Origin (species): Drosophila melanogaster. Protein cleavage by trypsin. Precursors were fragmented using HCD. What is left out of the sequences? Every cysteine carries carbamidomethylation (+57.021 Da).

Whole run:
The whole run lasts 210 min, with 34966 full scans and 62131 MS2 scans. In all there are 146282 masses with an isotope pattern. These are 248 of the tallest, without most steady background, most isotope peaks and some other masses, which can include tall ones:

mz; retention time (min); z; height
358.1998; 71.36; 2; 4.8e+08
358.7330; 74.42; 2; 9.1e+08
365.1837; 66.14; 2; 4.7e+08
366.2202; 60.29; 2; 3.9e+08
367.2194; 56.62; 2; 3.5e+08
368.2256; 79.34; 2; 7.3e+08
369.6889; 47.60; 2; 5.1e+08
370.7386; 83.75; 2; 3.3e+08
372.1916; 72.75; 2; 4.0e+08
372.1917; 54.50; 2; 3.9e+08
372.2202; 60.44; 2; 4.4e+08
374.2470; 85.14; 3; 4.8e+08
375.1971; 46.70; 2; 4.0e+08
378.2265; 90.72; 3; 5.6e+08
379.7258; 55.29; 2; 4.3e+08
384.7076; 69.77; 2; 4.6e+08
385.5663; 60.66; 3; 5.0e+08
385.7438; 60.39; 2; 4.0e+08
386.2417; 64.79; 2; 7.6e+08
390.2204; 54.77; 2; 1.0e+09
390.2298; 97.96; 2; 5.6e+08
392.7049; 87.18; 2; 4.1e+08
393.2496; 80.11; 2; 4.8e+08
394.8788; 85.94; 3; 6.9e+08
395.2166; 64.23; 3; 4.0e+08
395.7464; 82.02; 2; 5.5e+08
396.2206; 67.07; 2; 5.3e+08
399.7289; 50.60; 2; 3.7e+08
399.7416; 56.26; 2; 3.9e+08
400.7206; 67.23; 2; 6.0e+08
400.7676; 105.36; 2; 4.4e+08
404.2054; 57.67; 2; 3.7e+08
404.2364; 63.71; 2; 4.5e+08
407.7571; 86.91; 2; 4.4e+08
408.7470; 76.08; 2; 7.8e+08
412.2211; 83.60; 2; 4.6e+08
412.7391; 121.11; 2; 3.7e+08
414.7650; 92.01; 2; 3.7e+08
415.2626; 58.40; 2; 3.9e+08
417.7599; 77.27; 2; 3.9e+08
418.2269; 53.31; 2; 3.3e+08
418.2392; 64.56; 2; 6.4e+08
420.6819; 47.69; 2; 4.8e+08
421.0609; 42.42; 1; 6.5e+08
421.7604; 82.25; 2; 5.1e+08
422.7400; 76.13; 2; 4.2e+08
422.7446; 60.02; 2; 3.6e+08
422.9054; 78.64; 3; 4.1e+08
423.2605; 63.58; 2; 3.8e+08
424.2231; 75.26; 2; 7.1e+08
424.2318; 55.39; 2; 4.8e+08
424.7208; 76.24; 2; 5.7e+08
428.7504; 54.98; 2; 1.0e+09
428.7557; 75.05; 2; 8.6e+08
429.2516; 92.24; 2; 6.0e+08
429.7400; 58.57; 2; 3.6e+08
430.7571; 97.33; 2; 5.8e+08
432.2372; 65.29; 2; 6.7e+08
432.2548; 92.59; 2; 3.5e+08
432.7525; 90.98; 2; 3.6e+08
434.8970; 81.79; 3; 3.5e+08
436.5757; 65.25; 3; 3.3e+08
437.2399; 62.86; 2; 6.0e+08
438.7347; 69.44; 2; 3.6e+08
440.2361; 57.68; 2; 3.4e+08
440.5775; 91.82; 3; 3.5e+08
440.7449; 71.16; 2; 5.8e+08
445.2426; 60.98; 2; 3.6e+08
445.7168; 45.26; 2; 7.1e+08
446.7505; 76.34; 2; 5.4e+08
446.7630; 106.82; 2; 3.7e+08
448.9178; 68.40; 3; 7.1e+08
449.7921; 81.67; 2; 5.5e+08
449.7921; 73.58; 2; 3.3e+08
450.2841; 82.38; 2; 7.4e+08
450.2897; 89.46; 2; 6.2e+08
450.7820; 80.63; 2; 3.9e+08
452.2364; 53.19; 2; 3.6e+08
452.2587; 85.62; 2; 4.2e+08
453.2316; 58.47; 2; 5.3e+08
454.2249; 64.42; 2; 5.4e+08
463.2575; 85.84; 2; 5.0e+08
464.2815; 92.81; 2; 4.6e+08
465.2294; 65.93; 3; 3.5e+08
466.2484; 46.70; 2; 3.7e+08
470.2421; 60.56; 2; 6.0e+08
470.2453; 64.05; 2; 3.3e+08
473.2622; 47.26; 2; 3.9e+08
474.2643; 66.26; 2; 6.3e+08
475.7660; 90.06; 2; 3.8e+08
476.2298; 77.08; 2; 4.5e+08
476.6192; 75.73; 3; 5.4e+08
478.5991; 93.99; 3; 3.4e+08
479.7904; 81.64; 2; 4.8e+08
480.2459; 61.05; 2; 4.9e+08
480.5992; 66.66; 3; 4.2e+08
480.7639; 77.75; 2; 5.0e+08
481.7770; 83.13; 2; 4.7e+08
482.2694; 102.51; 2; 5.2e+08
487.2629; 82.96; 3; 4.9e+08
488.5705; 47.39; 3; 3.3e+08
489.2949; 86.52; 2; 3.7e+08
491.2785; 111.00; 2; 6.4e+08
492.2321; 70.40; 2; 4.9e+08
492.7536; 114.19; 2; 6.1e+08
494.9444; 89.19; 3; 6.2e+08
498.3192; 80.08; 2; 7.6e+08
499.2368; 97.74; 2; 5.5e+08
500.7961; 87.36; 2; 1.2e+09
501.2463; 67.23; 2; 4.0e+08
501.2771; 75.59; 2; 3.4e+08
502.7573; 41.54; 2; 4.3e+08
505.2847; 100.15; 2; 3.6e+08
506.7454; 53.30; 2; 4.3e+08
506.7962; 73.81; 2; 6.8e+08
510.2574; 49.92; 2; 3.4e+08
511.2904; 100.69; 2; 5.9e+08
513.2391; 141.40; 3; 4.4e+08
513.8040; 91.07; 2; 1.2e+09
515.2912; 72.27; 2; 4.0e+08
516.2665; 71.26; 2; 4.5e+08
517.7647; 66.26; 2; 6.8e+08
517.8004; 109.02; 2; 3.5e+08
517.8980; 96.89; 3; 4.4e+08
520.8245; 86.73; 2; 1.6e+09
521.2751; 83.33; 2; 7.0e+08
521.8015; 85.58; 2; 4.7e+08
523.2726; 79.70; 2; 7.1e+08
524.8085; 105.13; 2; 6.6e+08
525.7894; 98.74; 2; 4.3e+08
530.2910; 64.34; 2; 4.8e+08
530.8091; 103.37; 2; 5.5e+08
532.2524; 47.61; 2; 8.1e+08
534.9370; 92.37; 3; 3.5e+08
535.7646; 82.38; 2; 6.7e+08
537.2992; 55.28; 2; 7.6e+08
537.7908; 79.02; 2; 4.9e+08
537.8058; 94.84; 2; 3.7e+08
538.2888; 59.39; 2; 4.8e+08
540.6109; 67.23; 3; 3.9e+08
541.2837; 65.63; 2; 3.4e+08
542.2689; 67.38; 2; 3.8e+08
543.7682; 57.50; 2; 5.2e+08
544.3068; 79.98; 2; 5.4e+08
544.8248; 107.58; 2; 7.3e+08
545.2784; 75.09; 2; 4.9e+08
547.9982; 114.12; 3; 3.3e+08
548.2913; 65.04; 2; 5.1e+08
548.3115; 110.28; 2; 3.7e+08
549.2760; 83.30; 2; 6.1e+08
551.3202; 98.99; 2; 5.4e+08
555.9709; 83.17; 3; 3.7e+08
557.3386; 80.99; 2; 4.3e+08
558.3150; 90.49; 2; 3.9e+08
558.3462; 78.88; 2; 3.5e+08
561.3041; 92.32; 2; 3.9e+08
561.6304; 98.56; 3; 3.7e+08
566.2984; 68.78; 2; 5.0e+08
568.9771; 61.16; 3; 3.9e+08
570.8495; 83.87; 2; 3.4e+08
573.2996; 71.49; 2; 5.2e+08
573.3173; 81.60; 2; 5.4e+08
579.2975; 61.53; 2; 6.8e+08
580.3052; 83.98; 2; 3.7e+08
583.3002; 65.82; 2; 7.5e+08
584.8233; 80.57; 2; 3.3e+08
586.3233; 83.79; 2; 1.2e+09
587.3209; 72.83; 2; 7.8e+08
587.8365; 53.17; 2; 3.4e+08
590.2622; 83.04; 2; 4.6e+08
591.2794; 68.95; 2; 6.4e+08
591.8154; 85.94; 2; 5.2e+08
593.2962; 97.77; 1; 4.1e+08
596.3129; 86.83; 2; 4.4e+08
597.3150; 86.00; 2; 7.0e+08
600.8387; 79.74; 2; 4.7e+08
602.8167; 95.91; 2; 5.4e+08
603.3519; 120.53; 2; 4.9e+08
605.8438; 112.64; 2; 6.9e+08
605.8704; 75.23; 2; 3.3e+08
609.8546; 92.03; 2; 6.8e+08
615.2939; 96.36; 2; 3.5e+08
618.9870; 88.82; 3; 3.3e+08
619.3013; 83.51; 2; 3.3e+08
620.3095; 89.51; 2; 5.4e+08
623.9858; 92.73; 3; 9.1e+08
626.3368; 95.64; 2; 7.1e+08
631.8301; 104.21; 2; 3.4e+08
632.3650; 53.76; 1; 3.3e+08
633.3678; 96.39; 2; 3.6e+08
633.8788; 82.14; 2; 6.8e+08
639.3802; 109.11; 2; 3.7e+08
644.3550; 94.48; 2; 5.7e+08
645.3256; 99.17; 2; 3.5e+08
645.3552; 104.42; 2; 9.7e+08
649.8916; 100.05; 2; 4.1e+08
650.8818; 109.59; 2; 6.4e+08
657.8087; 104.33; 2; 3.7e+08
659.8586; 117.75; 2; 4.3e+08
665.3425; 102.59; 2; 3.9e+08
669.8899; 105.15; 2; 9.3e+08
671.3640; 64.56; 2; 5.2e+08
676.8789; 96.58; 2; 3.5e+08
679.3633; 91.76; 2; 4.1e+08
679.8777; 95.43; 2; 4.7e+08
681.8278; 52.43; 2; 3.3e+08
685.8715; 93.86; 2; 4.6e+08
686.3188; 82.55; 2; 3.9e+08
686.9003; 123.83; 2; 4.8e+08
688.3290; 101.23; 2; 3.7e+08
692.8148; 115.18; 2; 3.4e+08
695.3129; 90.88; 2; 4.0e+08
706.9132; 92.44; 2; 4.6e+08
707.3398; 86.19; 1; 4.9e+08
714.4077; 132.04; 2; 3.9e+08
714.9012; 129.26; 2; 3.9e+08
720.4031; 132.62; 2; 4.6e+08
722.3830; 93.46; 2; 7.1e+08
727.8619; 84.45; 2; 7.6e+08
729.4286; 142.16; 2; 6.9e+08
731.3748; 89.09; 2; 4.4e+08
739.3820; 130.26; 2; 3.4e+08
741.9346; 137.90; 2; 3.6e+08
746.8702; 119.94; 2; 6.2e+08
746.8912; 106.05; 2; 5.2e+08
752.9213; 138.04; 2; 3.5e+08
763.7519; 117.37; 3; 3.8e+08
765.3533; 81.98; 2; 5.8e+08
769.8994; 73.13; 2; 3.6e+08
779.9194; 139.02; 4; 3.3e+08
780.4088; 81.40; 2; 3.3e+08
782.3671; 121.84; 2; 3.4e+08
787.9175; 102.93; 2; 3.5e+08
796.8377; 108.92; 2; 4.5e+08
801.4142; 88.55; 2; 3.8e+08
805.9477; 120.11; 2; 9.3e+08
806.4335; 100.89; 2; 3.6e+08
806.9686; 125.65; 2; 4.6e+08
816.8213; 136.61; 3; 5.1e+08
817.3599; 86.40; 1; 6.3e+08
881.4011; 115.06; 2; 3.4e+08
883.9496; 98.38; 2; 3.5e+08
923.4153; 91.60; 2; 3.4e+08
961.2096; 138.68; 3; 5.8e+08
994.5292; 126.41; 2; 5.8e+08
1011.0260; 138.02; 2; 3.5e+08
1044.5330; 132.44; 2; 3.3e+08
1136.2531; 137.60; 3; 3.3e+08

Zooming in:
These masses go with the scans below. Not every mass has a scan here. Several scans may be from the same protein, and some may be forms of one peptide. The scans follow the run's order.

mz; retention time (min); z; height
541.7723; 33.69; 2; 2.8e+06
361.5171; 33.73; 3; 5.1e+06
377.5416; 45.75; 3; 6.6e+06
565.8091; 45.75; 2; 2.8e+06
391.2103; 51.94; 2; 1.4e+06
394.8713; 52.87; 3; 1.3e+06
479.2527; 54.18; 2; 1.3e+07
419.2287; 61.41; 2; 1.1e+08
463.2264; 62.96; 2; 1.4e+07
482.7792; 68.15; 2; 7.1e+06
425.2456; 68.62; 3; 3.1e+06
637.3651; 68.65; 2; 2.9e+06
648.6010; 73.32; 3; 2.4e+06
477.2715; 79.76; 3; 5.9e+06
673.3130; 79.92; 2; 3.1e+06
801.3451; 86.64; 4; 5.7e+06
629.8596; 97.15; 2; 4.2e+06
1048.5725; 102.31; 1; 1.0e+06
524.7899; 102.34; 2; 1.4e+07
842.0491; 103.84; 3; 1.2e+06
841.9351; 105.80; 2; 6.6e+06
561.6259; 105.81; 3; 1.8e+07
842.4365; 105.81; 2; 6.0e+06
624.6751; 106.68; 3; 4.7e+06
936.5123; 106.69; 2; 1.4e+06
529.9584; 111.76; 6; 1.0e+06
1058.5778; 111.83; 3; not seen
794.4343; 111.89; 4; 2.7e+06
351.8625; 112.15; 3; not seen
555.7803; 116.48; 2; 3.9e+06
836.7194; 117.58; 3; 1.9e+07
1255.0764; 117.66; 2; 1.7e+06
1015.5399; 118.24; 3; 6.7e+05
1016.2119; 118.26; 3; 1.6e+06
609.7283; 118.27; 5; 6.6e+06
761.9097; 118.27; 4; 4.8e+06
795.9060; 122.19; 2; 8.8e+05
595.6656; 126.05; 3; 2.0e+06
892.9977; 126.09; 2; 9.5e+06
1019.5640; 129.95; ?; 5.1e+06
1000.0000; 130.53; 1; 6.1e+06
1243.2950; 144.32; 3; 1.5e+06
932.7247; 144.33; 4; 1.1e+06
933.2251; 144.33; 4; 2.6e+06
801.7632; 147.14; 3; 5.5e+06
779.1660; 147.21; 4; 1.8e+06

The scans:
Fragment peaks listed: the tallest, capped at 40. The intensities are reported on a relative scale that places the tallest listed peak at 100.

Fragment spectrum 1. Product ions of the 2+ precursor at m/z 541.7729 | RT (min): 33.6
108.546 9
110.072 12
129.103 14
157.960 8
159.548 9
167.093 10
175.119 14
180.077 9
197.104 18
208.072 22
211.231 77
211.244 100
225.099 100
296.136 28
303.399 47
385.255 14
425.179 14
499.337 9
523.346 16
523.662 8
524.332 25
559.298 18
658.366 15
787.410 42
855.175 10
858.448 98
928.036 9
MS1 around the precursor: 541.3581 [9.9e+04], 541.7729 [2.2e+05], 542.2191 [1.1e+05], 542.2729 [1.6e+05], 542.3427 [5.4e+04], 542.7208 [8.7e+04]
Leading candidate: SHAEVQNAAR (prob. 99%)
Protein: Iron-sulfur clusters transporter ABCB7, mitochondrial (ABCB7, Q9W0C5)
Fragment ions:
175.12  y1
559.30  y5
658.37  y6
787.41  y7
858.45  y8
225.10  b2
296.14  b3
425.18  b4
197.10  a2
110.07  imm H

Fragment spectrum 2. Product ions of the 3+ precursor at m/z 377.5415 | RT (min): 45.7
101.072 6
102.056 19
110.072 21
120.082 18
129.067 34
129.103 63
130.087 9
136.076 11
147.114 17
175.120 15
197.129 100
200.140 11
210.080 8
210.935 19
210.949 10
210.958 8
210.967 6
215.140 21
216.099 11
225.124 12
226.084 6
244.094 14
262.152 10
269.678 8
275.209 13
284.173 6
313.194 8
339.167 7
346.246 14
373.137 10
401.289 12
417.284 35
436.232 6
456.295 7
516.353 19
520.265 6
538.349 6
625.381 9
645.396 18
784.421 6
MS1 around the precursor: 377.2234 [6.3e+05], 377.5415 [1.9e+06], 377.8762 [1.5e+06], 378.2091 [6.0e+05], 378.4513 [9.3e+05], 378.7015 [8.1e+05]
Leading candidate: EINEEVAAKK (prob. 99%)
Protein: Iron-sulfur clusters transporter ABCB7, mitochondrial (ABCB7, Q9W0C5)
Fragment ions:
147.11  y1
275.21  y2
346.25  y3
417.28  y4
516.35  y5
645.40  y6
129.10  y1-18
130.09  y1-17
436.23  y8-17^2
225.12  b2-18
339.17  b3-18
102.06  a1
215.14  a2
373.14  internal NEE

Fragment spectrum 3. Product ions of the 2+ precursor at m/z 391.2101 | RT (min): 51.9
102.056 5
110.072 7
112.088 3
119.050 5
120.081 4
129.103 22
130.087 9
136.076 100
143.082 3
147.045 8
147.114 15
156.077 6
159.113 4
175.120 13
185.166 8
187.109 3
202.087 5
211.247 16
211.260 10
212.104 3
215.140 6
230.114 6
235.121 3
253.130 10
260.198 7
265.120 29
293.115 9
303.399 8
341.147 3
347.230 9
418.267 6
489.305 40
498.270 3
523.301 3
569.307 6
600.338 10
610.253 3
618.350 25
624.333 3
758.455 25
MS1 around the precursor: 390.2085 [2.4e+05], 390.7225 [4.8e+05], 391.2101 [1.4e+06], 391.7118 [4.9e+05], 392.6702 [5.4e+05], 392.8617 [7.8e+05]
Leading candidate: YEAASLK (prob. 99%)
Protein: Iron-sulfur clusters transporter ABCB7, mitochondrial (ABCB7, Q9W0C5)
Fragment ions:
147.11  y1
260.20  y2
347.23  y3
418.27  y4
489.31  y5
618.35  y6
293.12  b2
129.10  y1-18
130.09  y1-17
600.34  y6-18
265.12  a2
143.08  internal AA
212.10  internal AAS-18
230.11  internal AAS
102.06  imm E
136.08  imm Y

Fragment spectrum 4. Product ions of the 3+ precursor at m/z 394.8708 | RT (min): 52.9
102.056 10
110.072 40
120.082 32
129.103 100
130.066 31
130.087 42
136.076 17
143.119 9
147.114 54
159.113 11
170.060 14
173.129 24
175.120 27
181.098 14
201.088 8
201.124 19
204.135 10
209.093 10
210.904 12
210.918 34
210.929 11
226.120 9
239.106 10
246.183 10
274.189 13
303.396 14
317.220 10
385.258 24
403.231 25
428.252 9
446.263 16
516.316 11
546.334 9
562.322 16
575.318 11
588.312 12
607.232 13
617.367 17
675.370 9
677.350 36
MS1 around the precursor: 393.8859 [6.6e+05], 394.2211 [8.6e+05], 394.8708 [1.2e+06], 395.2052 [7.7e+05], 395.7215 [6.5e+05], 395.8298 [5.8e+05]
Leading candidate: QPCHTLEAVK (prob. 99%)
Protein: Probable phenylalanine--tRNA ligase, mitochondrial (PheRS-m, O16129)
Fragment ions:
147.11  y1
246.18  y2
317.22  y3
159.11  y3^2
446.26  y4
226.12  b2
129.10  y1-18
130.09  y1-17
428.25  y4-18
209.09  b2-17
607.23  b5-17
102.06  imm E
110.07  imm H

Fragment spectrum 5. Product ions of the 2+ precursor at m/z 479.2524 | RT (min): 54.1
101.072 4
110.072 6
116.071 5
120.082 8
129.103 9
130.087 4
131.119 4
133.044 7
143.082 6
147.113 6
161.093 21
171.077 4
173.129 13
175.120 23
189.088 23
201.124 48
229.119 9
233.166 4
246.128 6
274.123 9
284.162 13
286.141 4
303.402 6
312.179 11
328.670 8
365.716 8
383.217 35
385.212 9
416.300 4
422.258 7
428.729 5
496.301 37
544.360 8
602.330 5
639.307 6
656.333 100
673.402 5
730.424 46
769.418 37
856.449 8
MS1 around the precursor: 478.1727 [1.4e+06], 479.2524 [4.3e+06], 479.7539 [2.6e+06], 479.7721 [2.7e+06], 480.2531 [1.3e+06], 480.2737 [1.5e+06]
Leading candidate: TSICIAHR (prob. 99%)
Protein: Iron-sulfur clusters transporter ABCB7, mitochondrial (ABCB7, Q9W0C5)
Fragment ions:
175.12  y1
312.18  y2
383.22  y3
496.30  y4
656.33  y5
328.67  y5^2
769.42  y6
385.21  y6^2
856.45  y7
428.73  y7^2
189.09  b2
639.31  y5-17
171.08  b2-18
284.16  b3-18
161.09  a2
173.13  internal SI-28
201.12  internal SI
246.13  internal IC-28
274.12  internal IC
110.07  imm H
133.04  imm C(cam)

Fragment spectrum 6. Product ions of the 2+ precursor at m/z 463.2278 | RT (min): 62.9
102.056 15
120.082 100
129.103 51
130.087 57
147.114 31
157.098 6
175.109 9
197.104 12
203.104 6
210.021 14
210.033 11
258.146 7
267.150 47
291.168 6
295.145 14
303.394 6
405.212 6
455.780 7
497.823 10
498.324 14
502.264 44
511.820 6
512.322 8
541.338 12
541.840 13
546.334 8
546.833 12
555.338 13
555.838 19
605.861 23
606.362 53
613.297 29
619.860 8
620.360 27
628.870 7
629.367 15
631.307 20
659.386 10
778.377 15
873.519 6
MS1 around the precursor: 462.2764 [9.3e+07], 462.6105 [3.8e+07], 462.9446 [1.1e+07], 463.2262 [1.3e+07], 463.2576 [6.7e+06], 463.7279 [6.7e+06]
Leading candidate: FFEPNSGK (prob. 99%)
Protein: Iron-sulfur clusters transporter ABCB7, mitochondrial (ABCB7, Q9W0C5)
Fragment ions:
147.11  y1
291.17  y3
405.21  y4
502.26  y5
631.31  y6
778.38  y7
295.15  b2
129.10  y1-18
130.09  y1-17
613.30  y6-18
267.15  a2
102.06  imm E
120.08  imm F

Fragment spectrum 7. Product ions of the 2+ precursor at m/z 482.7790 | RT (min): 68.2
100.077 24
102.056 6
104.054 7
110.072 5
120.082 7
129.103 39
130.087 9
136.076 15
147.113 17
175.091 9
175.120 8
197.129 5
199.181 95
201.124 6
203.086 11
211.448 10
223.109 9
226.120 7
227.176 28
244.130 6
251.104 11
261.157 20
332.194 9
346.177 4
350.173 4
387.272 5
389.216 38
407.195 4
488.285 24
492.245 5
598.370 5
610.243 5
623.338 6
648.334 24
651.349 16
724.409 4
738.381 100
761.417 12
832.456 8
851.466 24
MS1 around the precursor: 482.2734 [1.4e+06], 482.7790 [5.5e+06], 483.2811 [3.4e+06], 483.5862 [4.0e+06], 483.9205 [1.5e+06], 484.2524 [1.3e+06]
Leading candidate: ILSYVGANK (prob. 99%)
Protein: Probable phenylalanine--tRNA ligase, mitochondrial (PheRS-m, O16129)
Fragment ions:
147.11  y1
261.16  y2
332.19  y3
389.22  y4
488.29  y5
651.35  y6
738.38  y7
851.47  y8
227.18  b2
129.10  y1-18
130.09  y1-17
244.13  y2-17
199.18  a2
201.12  internal LS
223.11  internal SY-28
251.10  internal SY
350.17  internal SYV
407.20  internal SYVG
136.08  imm Y

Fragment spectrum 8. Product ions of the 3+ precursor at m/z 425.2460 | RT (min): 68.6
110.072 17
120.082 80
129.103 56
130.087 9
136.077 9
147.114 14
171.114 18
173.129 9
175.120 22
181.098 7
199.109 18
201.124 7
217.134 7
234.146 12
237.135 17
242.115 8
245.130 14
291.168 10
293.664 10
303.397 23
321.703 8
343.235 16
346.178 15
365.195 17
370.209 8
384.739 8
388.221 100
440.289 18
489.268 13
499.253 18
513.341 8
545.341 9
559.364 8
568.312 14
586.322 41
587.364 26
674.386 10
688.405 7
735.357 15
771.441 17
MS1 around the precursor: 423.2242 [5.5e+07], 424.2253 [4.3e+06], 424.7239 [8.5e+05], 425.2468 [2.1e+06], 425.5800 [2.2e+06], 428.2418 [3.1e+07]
Leading candidate: KITPFTPTPGSK (prob. 99%)
Protein: Iron-sulfur clusters transporter ABCB7, mitochondrial (ABCB7, Q9W0C5)
Fragment ions:
147.11  y1
234.15  y2
291.17  y3
388.22  y4
489.27  y5
586.32  y6
293.66  y6^2
343.24  b3
440.29  b4
587.36  b5
688.41  b6
129.10  y1-18
130.09  y1-17
370.21  y4-18
568.31  y6-18
559.36  a5
171.11  internal TP-28
181.10  internal TP-18
199.11  internal TP
217.13  internal PF-28
242.12  internal PGS
245.13  internal PF
346.18  internal TPF
120.08  imm F

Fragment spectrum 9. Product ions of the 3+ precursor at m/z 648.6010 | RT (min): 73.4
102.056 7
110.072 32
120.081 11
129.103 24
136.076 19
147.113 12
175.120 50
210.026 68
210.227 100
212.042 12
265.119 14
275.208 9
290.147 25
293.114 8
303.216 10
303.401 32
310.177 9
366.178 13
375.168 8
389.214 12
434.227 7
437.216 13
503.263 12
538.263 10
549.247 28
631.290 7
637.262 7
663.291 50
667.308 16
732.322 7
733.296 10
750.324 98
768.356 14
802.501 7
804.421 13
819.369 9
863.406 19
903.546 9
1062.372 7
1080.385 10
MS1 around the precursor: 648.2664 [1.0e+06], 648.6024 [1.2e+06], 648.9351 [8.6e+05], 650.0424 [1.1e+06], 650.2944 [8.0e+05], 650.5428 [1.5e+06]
Leading candidate: unassigned

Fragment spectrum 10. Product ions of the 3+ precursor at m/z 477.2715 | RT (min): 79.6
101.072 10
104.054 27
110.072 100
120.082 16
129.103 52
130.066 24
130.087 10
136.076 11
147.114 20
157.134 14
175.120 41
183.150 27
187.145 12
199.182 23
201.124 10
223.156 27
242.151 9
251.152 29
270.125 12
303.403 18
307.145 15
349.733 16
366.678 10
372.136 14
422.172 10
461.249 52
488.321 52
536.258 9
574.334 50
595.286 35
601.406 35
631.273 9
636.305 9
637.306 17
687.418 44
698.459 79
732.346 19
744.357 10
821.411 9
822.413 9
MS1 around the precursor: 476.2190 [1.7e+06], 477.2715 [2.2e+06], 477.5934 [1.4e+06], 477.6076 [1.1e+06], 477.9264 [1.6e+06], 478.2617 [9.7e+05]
Leading candidate: HLQTDHPLSIIR (prob. 99%)
Protein: Probable phenylalanine--tRNA ligase, mitochondrial (PheRS-m, O16129)
Fragment ions:
175.12  y1
488.32  y4
601.41  y5
698.46  y6
349.73  y6^2
251.15  b2
595.29  b5
732.35  b6
366.68  b6^2
223.16  a2
201.12  internal LS
242.15  internal LQ
101.07  imm Q
110.07  imm H
Probable co-eluting peptide: MKPNCILINTAR, 3+, precursor 477.59. Ions: y4 461.25, y5 574.33, b5 631.27, y6 687.42, b6 744.36

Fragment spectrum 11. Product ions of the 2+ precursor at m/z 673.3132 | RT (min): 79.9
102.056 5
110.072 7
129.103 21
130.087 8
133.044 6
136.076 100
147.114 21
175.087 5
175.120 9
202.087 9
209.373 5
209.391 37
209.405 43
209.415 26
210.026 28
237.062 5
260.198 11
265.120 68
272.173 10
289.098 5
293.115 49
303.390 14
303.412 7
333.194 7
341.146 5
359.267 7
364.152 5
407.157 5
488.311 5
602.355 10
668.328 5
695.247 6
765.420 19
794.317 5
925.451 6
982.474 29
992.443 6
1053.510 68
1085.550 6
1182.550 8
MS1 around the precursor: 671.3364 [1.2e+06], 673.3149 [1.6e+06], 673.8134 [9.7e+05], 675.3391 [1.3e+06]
Leading candidate: YEAGCYNEVLK (prob. 99%)
Protein: Iron-sulfur clusters transporter ABCB7, mitochondrial (ABCB7, Q9W0C5)
Fragment ions:
147.11  y1
260.20  y2
359.27  y3
488.31  y4
602.36  y5
765.42  y6
925.45  y7
982.47  y8
1053.51  y9
1182.55  y10
293.12  b2
364.15  b3
129.10  y1-18
130.09  y1-17
265.12  a2
289.10  internal AGC
407.16  internal YNE
102.06  imm E
133.04  imm C(cam)
136.08  imm Y

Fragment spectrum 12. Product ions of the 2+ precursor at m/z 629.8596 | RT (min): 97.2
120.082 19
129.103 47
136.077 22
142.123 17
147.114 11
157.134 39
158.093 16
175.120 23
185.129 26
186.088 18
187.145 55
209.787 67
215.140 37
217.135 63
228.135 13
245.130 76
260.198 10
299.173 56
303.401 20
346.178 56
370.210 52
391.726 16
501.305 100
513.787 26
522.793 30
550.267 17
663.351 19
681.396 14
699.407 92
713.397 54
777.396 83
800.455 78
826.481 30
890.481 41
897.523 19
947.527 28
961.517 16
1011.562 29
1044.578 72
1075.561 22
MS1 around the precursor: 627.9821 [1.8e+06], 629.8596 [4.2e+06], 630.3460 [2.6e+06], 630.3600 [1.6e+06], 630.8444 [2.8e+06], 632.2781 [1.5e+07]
Leading candidate: ITPFTPTPGSKL (prob. 99%)
Protein: Iron-sulfur clusters transporter ABCB7, mitochondrial (ABCB7, Q9W0C5)
Fragment ions:
260.20  y2
501.31  y5
699.41  y7
800.46  y8
947.53  y9
1044.58  y10
522.79  y10^2
215.14  b2
681.40  y7-18
391.73  y8-18^2
513.79  y10-18^2
187.15  a2
346.18  internal TPF
370.21  internal PGSK
120.08  imm F

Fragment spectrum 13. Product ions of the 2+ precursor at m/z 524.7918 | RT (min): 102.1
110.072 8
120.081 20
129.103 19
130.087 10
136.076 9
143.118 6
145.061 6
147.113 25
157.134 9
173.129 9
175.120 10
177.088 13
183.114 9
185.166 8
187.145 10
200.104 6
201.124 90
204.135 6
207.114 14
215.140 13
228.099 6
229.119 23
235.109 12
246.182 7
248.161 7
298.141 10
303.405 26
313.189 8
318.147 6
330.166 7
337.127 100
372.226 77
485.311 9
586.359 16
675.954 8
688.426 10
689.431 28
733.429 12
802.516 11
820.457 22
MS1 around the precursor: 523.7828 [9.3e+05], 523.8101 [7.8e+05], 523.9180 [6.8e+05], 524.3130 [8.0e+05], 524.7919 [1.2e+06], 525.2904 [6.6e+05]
Leading candidate: DLSFTIPAGK (prob. 99%)
Protein: Iron-sulfur clusters transporter ABCB7, mitochondrial (ABCB7, Q9W0C5)
Fragment ions:
147.11  y1
204.14  y2
372.23  y4
485.31  y5
586.36  y6
733.43  y7
820.46  y8
229.12  b2
129.10  y1-18
130.09  y1-17
298.14  b3-18
201.12  a2
187.15  internal TI-28
207.11  internal SF-28
215.14  internal TI
235.11  internal SF
120.08  imm F

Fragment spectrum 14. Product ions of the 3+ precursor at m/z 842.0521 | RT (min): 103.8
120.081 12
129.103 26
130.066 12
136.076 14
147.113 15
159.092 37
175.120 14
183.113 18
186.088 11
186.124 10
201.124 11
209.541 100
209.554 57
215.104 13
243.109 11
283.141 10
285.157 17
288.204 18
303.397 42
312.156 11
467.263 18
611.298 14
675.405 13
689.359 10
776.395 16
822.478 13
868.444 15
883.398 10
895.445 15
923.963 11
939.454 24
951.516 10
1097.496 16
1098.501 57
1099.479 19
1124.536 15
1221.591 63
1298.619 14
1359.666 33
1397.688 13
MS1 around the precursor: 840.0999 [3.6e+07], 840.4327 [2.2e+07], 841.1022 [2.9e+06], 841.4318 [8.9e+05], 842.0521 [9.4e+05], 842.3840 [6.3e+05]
Leading candidate: MADLHDSIM(ox)SWPGQYSTQVGER (prob. 85%)
Protein: Iron-sulfur clusters transporter ABCB7, mitochondrial (ABCB7, Q9W0C5)
Fragment ions:
175.12  y1
689.36  y6
776.40  y7
939.45  y8
1124.54  y10
1221.59  y11
611.30  y11^2
883.40  b8
283.14  internal PGQ
285.16  internal QVG
136.08  imm Y
159.09  imm W

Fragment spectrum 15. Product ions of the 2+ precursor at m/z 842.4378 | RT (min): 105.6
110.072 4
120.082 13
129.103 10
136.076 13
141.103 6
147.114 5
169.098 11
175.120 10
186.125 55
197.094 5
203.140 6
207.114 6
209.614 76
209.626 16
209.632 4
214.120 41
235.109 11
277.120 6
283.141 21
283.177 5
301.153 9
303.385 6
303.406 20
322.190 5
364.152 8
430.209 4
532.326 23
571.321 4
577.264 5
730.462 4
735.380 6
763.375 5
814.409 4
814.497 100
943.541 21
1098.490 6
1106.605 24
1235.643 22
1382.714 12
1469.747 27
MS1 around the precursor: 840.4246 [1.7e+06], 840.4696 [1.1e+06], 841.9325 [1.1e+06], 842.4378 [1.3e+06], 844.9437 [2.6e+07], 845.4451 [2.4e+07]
Leading candidate: NVSFEYEPGKPIFR picked at isotope +1 (prob. 99%)
Protein: Iron-sulfur clusters transporter ABCB7, mitochondrial (ABCB7, Q9W0C5)
Fragment ions:
175.12  y1
322.19  y2
532.33  y4
814.50  y7
943.54  y8
1106.61  y9
1235.64  y10
1382.71  y11
1469.75  y12
735.38  y12^2
214.12  b2
301.15  b3
577.26  b5
197.09  b2-17
283.14  b3-18
430.21  b4-18
186.13  a2
207.11  internal SF-28
235.11  internal SF
277.12  internal FE
283.18  internal PGK
364.15  internal SFE
120.08  imm F
136.08  imm Y

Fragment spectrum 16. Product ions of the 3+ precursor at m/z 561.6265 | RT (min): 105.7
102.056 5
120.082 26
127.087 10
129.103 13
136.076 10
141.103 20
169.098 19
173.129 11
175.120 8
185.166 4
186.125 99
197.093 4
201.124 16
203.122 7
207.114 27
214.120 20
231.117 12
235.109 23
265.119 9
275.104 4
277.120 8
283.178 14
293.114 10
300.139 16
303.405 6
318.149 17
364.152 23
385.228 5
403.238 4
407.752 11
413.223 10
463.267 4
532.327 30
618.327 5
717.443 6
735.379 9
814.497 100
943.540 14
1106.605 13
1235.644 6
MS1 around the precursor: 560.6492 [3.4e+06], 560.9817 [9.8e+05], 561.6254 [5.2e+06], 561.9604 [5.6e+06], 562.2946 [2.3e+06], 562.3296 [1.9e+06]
Leading candidate: NVSFEYEPGKPIFR (prob. 99%)
Protein: Iron-sulfur clusters transporter ABCB7, mitochondrial (ABCB7, Q9W0C5)
Fragment ions:
175.12  y1
532.33  y4
717.44  y6
814.50  y7
407.75  y7^2
943.54  y8
1106.61  y9
1235.64  y10
618.33  y10^2
735.38  y12^2
214.12  b2
463.27  y8-18^2
197.09  b2-17
186.13  a2
207.11  internal SF-28
235.11  internal SF
265.12  internal EY-28
275.10  internal EY-18
277.12  internal FE
283.18  internal PGK
293.11  internal EY
364.15  internal SFE
102.06  imm E
120.08  imm F
136.08  imm Y

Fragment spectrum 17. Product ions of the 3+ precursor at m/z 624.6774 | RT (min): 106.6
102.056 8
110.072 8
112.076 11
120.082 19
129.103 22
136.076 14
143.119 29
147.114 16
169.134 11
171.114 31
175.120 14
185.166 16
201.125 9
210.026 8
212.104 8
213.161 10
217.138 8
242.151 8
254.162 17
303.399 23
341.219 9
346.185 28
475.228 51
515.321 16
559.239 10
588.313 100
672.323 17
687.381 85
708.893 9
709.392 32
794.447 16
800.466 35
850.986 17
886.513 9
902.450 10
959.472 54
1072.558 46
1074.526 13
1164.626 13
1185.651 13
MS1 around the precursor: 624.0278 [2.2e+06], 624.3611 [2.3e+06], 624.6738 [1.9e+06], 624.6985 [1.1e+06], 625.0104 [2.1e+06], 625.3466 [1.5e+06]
Leading candidate: LSTVKDADEILVLENGR (prob. 99%)
Protein: Iron-sulfur clusters transporter ABCB7, mitochondrial (ABCB7, Q9W0C5)
Fragment ions:
175.12  y1
346.19  y3
475.23  y4
588.31  y5
687.38  y6
800.47  y7
201.13  b2
959.47  b9
1072.56  b10
1185.65  b11
185.17  internal LV-28
213.16  internal LV
102.06  imm E

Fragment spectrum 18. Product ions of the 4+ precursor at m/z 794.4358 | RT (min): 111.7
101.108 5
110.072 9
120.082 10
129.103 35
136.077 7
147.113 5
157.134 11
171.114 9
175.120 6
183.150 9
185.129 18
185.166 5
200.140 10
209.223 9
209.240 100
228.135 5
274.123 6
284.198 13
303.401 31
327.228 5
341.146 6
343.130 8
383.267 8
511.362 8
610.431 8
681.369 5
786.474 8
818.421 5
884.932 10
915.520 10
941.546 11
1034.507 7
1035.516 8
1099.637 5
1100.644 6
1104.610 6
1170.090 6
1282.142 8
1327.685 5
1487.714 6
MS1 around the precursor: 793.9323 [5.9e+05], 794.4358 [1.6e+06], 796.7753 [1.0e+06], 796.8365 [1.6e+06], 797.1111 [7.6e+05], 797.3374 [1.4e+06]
Leading candidate: KVIAVVPQDSVLFHNTIEHNIHYGNLSK picked at isotope +2 (prob. 60%)
Protein: Iron-sulfur clusters transporter ABCB7, mitochondrial (ABCB7, Q9W0C5), if the peptide is right
Fragment ions:
147.11  y1
818.42  y7
1282.14  y22^2
511.36  b5
610.43  b6
129.10  y1-18
101.11  a1
110.07  imm H
120.08  imm F
136.08  imm Y

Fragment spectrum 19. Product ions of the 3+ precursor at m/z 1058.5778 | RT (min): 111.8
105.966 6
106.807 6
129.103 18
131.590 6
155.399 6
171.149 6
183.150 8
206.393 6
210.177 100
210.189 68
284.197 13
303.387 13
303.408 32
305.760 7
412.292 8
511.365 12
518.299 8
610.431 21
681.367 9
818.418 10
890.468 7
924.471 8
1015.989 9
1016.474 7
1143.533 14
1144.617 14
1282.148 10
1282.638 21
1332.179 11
Leading candidate: KVIAVVPQDSVLFHNTIEHNIHYGNLSK picked at isotope +1 (prob. 40%); or KVIAVVPQDSVLFHN(deam)TIEHNIHYGNLSK (prob. 10%); or KVIAVVPQDSVLFHNTIEHN(deam)IHYGNLSK (prob. 10%)
Protein: Iron-sulfur clusters transporter ABCB7, mitochondrial (ABCB7, Q9W0C5), if the peptide is right
Fragment ions (best match):
518.30  y5
681.37  y6
818.42  y7
1282.15  y22^2
412.29  b4
511.37  b5
610.43  b6
129.10  y1-18
1282.64  y22^2+i

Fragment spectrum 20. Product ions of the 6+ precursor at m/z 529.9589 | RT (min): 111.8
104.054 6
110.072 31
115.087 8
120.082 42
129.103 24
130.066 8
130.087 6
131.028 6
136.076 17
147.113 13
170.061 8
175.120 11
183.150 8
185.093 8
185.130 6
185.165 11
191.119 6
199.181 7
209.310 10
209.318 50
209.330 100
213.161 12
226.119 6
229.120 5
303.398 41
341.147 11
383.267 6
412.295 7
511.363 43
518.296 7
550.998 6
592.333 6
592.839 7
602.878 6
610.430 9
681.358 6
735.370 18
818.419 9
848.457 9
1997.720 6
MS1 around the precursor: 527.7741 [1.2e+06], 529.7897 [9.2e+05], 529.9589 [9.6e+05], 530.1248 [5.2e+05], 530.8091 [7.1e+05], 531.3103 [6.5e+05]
Leading candidate: KVIAVVPQDSVLFHNTIEHNIHYGNLSK picked at isotope +2 (prob. 85%)
Protein: Iron-sulfur clusters transporter ABCB7, mitochondrial (ABCB7, Q9W0C5)
Fragment ions:
147.11  y1
518.30  y5
681.36  y6
818.42  y7
412.30  b4
511.36  b5
610.43  b6
129.10  y1-18
130.09  y1-17
341.15  internal PQD
383.27  internal VIAV
110.07  imm H
120.08  imm F
136.08  imm Y

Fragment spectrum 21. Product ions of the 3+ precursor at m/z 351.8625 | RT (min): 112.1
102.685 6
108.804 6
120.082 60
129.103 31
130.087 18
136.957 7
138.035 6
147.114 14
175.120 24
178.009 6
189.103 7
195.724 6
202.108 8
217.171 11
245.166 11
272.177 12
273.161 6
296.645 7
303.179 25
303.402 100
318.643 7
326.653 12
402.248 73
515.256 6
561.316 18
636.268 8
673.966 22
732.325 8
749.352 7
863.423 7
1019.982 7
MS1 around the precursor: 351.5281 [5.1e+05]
Leading candidate: not identified

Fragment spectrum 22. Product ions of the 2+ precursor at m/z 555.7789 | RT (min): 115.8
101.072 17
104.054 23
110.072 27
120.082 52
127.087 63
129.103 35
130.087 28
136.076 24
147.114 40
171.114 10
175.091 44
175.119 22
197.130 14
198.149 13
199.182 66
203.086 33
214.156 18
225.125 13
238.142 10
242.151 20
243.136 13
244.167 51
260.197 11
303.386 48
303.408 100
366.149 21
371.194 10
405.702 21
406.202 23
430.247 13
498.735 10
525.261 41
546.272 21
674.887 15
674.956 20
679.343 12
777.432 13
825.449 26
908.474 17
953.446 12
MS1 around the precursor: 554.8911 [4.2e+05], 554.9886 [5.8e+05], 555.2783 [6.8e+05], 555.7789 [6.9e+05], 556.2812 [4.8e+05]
Leading candidate: AMMAYIWPK (prob. 99%)
Protein: Iron-sulfur clusters transporter ABCB7, mitochondrial (ABCB7, Q9W0C5)
Fragment ions:
147.11  y1
244.17  y2
430.25  y3
777.43  y6
908.47  y7
203.09  b2
129.10  y1-18
130.09  y1-17
175.09  a2
366.15  internal MAY
104.05  imm M
136.08  imm Y

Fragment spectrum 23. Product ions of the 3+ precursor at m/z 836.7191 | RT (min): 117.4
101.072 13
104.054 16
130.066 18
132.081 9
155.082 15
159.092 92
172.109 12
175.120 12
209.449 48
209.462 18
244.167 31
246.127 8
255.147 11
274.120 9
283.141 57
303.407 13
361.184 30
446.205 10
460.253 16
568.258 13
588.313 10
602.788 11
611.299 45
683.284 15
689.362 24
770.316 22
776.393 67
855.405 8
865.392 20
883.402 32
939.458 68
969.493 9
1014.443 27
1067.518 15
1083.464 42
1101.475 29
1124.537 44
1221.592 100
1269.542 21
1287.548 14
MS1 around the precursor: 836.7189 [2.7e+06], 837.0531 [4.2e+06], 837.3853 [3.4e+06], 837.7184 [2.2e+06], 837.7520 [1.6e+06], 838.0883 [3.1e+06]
Against scan 14, the neutral mass is about 16.00 Da lighter. Recurring here: scan 14's b8, y1, y6, y7, y8, y10, y11 and y11^2.
Leading candidate: MADLHDSIMSWPGQYSTQVGER (prob. 99%)
Protein: Iron-sulfur clusters transporter ABCB7, mitochondrial (ABCB7, Q9W0C5)
Fragment ions:
175.12  y1
361.18  y3
460.25  y4
588.31  y5
689.36  y6
776.39  y7
939.46  y8
1067.52  y9
1124.54  y10
1221.59  y11
611.30  y11^2
568.26  b5
683.28  b6
770.32  b7
883.40  b8
1014.44  b9
1101.48  b10
1287.55  b11
602.79  y11-17^2
865.39  b8-18
1083.46  b10-18
1269.54  b11-18
855.41  a8
155.08  internal PG
246.13  internal SW-28
274.12  internal SW
283.14  internal PGQ
446.21  internal PGQY
101.07  imm Q
104.05  imm M
159.09  imm W

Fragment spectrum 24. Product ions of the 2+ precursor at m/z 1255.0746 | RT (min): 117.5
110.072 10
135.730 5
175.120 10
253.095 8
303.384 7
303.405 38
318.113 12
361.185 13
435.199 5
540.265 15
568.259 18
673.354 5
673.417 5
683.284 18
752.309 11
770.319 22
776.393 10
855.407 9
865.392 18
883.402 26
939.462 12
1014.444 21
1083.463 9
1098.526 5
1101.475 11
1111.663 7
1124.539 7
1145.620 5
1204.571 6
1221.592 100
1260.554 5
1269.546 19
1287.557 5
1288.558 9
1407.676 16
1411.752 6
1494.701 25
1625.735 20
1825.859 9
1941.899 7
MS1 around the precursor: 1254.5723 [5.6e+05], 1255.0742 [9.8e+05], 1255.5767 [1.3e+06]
Leading candidate: MADLHDSIMSWPGQYSTQVGER picked at isotope +1 (prob. 99%)
Protein: Iron-sulfur clusters transporter ABCB7, mitochondrial (ABCB7, Q9W0C5)
Fragment ions:
175.12  y1
361.19  y3
776.39  y7
939.46  y8
1124.54  y10
1221.59  y11
1407.68  y12
1494.70  y13
1625.74  y14
1825.86  y16
318.11  b3
568.26  b5
683.28  b6
770.32  b7
883.40  b8
1014.44  b9
1101.48  b10
1287.56  b11
1204.57  y11-17
752.31  b7-18
865.39  b8-18
1083.46  b10-18
1269.55  b11-18
540.27  a5
855.41  a8
253.10  internal HD
110.07  imm H
1288.56  b11+i

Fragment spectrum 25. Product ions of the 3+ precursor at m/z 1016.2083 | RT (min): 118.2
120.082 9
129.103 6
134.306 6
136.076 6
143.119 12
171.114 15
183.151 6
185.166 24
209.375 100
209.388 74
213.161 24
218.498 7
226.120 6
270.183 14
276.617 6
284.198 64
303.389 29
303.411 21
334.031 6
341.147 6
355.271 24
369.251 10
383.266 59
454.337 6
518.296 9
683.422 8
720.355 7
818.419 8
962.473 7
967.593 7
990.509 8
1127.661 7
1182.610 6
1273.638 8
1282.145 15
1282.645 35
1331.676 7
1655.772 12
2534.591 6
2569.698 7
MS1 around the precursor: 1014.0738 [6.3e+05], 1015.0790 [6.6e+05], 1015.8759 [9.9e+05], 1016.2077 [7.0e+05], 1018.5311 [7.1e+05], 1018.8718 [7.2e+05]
Leading candidate: VIAVVPQDSVLFHNTIEHNIHYGNLSK picked at isotope +2 (prob. 90%)
Protein: Iron-sulfur clusters transporter ABCB7, mitochondrial (ABCB7, Q9W0C5)
Fragment ions:
518.30  y5
818.42  y7
1182.61  y10
962.47  y16^2
1282.15  y22^2
1331.68  y23^2
213.16  b2
284.20  b3
383.27  b4
129.10  y1-18
1273.64  y22-17^2
185.17  a2
355.27  a4
270.18  internal AVV
341.15  internal PQD
120.08  imm F
136.08  imm Y
1282.65  y22^2+i

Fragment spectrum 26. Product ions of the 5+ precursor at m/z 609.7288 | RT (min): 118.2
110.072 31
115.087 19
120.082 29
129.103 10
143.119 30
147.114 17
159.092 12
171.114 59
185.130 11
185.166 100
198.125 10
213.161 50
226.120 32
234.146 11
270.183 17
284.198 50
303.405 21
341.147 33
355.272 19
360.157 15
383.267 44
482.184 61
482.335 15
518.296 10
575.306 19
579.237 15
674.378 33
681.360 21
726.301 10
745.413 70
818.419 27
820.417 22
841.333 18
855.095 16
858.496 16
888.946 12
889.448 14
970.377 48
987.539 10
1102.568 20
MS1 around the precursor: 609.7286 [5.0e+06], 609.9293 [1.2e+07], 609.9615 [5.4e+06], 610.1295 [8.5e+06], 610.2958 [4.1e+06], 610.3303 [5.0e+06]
Leading candidate: VIAVVPQDSVLFHNTIEHNIHYGNLSK (prob. 90%)
Protein: Iron-sulfur clusters transporter ABCB7, mitochondrial (ABCB7, Q9W0C5)
Fragment ions:
147.11  y1
234.15  y2
518.30  y5
681.36  y6
818.42  y7
820.42  y14^2
888.95  y15^2
855.10  y22^3
213.16  b2
284.20  b3
383.27  b4
482.34  b5
129.10  y1-18
185.17  a2
355.27  a4
143.12  internal AV-28
171.11  internal AV
185.13  internal IA
198.13  internal PQ-28
226.12  internal PQ
270.18  internal AVV
341.15  internal PQD
110.07  imm H
120.08  imm F
889.45  y15^2+i

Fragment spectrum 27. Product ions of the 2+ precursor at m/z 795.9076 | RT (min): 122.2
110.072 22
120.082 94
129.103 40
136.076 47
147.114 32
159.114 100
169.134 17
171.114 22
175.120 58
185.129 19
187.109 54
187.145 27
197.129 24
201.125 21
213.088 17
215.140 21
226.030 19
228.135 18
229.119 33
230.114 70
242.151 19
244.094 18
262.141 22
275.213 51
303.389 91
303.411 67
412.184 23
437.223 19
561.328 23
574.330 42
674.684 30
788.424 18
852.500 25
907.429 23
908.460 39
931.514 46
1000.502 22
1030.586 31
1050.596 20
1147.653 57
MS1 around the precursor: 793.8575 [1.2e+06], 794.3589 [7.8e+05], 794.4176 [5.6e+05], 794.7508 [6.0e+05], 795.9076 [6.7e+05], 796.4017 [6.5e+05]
Leading candidate: SVAGDMVEQISLVDK (prob. 90%)
Protein: Probable phenylalanine--tRNA ligase, mitochondrial (PheRS-m, O16129)
Fragment ions:
147.11  y1
262.14  y2
561.33  y5
931.51  y8
1030.59  y9
187.11  b2
129.10  y1-18
412.18  b5-18
159.11  a2
228.14  internal VAG
244.09  internal AGD

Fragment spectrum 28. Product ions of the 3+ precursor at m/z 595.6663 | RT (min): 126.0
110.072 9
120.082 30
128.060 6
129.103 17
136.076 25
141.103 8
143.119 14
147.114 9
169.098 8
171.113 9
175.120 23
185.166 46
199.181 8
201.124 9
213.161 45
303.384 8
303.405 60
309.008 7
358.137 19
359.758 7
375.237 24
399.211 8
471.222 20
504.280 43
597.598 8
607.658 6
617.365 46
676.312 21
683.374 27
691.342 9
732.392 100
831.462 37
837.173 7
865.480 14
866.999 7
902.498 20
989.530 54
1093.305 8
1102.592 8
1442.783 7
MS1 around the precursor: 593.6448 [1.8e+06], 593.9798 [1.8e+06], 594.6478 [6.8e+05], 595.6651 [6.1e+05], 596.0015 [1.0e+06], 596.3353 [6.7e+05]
Leading candidate: VLIGGQDISAVDLESLR (prob. 99%)
Protein: Iron-sulfur clusters transporter ABCB7, mitochondrial (ABCB7, Q9W0C5)
Fragment ions:
175.12  y1
375.24  y3
504.28  y4
617.37  y5
732.39  y6
831.46  y7
902.50  y8
989.53  y9
213.16  b2
683.37  b7
865.48  b9-18
185.17  a2
143.12  internal IG-28
171.11  internal IG
201.12  internal IS
358.14  internal GGQD

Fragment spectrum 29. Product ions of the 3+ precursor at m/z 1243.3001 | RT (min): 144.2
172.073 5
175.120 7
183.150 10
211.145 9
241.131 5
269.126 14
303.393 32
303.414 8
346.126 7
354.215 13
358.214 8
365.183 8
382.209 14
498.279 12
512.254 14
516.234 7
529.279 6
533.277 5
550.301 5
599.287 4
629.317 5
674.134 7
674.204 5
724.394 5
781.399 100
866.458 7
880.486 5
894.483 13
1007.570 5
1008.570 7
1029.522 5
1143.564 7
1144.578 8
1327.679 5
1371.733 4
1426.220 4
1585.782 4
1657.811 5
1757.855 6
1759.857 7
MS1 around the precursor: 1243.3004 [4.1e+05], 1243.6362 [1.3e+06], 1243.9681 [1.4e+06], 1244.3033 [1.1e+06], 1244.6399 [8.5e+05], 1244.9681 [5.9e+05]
Leading candidate: GNPLFSVYDQMNPVVTVQQNFDNLLIPADHVSR (prob. 90%)
Protein: Probable phenylalanine--tRNA ligase, mitochondrial (PheRS-m, O16129)
Fragment ions:
175.12  y1
498.28  y4
781.40  y7
894.48  y8
1007.57  y9
172.07  b2
269.13  b3
382.21  b4
529.28  b5
365.18  b4-17
512.25  b5-17
599.29  b6-17
241.13  a3
354.22  a4
183.15  internal PL-28
211.15  internal PL
358.21  internal PLF
Probable co-eluting peptide: TEDIGIVTAEEALNYGFSGVMLR, 2+, precursor 1243.13. Ions: b3 346.13, b5 516.23, b6 629.32, y8 866.46, y9 1029.52, y10 1143.56, y14 1585.78, y16 1757.86

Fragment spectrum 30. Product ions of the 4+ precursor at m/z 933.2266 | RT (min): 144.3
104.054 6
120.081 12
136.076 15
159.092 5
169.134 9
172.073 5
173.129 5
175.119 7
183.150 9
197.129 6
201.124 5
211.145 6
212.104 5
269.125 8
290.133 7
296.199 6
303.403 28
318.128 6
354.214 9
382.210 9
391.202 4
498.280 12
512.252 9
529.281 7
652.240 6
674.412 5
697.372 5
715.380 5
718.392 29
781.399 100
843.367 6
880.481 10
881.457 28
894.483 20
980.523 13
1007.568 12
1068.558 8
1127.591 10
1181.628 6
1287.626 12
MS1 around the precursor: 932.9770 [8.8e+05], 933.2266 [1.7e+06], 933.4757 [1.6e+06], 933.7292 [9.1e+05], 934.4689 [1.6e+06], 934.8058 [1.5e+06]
Leading candidate: GNPLFSVYDQMNPVVTVQQNFDNLLIPADHVSR picked at isotope +2 (prob. 85%)
Protein: Probable phenylalanine--tRNA ligase, mitochondrial (PheRS-m, O16129)
Fragment ions:
175.12  y1
498.28  y4
781.40  y7
391.20  y7^2
894.48  y8
1007.57  y9
1181.63  y21^2
172.07  b2
269.13  b3
382.21  b4
529.28  b5
715.38  b7
512.25  b5-17
697.37  b7-18
354.21  a4
169.13  internal PV-28
173.13  internal VT-28
183.15  internal PL-28
197.13  internal PV
201.12  internal VT
211.15  internal PL
212.10  internal NP
296.20  internal PVV
104.05  imm M
120.08  imm F
136.08  imm Y

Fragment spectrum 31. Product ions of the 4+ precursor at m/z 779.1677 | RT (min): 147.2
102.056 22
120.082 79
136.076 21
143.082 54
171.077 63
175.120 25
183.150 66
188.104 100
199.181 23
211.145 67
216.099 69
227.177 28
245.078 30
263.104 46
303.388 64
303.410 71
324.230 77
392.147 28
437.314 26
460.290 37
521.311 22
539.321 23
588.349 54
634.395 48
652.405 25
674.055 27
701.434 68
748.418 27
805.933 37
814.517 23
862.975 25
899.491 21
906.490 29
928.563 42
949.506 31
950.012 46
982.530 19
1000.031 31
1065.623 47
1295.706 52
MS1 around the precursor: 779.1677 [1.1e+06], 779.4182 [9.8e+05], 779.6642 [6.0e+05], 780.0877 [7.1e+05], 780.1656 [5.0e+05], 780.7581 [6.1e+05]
Leading candidate: NTPILIFDEATSSLDSITEHNILQALTR picked at isotope +1 (prob. 99%)
Protein: Iron-sulfur clusters transporter ABCB7, mitochondrial (ABCB7, Q9W0C5)
Fragment ions:
175.12  y1
460.29  y4
588.35  y5
701.43  y6
814.52  y7
928.56  y8
1065.62  y9
1295.71  y11
748.42  y13^2
805.93  y14^2
949.51  y17^2
1000.03  y18^2
216.10  b2
539.32  b5
652.41  b6
521.31  b5-18
634.40  b6-18
188.10  a2
183.15  internal PI-28
199.18  internal IL-28
211.15  internal PI
227.18  internal IL
245.08  internal DE
263.10  internal FD
324.23  internal PIL
392.15  internal FDE
437.31  internal PILI
102.06  imm E
120.08  imm F
950.01  y17^2+i

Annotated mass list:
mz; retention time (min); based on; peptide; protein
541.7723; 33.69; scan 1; SHAEVQNAAR; ABCB7
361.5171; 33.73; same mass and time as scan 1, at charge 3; SHAEVQNAAR; ABCB7
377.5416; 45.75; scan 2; EINEEVAAKK; ABCB7
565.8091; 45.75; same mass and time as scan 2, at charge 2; EINEEVAAKK; ABCB7
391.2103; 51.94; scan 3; YEAASLK; ABCB7
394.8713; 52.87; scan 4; QPCHTLEAVK; PheRS-m
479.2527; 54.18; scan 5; TSICIAHR; ABCB7
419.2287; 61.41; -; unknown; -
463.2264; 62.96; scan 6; FFEPNSGK; ABCB7
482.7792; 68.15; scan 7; ILSYVGANK; PheRS-m
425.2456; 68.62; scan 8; KITPFTPTPGSK; ABCB7
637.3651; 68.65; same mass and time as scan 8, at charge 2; KITPFTPTPGSK; ABCB7
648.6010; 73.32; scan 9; unknown; -
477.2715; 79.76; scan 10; HLQTDHPLSIIR; PheRS-m
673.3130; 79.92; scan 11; YEAGCYNEVLK; ABCB7
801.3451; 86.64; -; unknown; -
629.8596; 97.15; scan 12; ITPFTPTPGSKL; ABCB7
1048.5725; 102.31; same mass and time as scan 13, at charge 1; DLSFTIPAGK; ABCB7
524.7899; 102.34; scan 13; DLSFTIPAGK; ABCB7
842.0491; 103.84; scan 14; MADLHDSIM(ox)SWPGQYSTQVGER; ABCB7
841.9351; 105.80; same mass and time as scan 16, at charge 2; NVSFEYEPGKPIFR; ABCB7
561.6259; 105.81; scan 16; NVSFEYEPGKPIFR; ABCB7
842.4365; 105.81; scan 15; NVSFEYEPGKPIFR picked at isotope +1; ABCB7
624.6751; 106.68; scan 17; LSTVKDADEILVLENGR; ABCB7
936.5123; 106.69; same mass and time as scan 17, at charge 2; LSTVKDADEILVLENGR; ABCB7
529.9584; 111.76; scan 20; KVIAVVPQDSVLFHNTIEHNIHYGNLSK picked at isotope +2; ABCB7
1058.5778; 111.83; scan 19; KVIAVVPQDSVLFHNTIEHNIHYGNLSK picked at isotope +1 (only a guess); ABCB7, if the peptide is right
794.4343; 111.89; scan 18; KVIAVVPQDSVLFHNTIEHNIHYGNLSK picked at isotope +2 (uncertain); ABCB7, if the peptide is right
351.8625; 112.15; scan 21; unknown; -
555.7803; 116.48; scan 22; AMMAYIWPK; ABCB7
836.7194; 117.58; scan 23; MADLHDSIMSWPGQYSTQVGER; ABCB7
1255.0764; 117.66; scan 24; MADLHDSIMSWPGQYSTQVGER picked at isotope +1; ABCB7
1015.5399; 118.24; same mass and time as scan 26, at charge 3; VIAVVPQDSVLFHNTIEHNIHYGNLSK; ABCB7
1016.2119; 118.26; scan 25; VIAVVPQDSVLFHNTIEHNIHYGNLSK picked at isotope +2; ABCB7
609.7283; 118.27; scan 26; VIAVVPQDSVLFHNTIEHNIHYGNLSK; ABCB7
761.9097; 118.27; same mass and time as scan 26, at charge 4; VIAVVPQDSVLFHNTIEHNIHYGNLSK; ABCB7
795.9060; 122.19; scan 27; SVAGDMVEQISLVDK; PheRS-m
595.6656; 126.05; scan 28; VLIGGQDISAVDLESLR; ABCB7
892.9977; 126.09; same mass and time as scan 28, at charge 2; VLIGGQDISAVDLESLR; ABCB7
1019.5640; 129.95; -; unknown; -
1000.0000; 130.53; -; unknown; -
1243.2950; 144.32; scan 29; GNPLFSVYDQMNPVVTVQQNFDNLLIPADHVSR; PheRS-m
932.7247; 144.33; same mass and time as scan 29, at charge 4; GNPLFSVYDQMNPVVTVQQNFDNLLIPADHVSR; PheRS-m
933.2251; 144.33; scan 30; GNPLFSVYDQMNPVVTVQQNFDNLLIPADHVSR picked at isotope +2; PheRS-m
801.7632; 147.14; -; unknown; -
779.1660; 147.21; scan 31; NTPILIFDEATSSLDSITEHNILQALTR picked at isotope +1; ABCB7

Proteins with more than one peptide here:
- Scans 1, 2, 3, 5, 6, 8, 11, 12, 13, 14, 15, 16, 17, 20, 22, 23, 24, 25, 26, 28 and 31: 17 peptides of Iron-sulfur clusters transporter ABCB7, mitochondrial (ABCB7, Q9W0C5). These scans cover residues 59-71, 141-149, 364-374, 376-382, 489-512, 534-618, 639-666, 672-696 and 729-738 of its 743 residues. Scans 18 and 19 may belong here too.
- Scans 4, 7, 10, 27, 29 and 30: 5 peptides of Probable phenylalanine--tRNA ligase, mitochondrial (PheRS-m, O16129). These scans cover residues 55-75, 91-123, 226-235 and 390-404 of its 453 residues.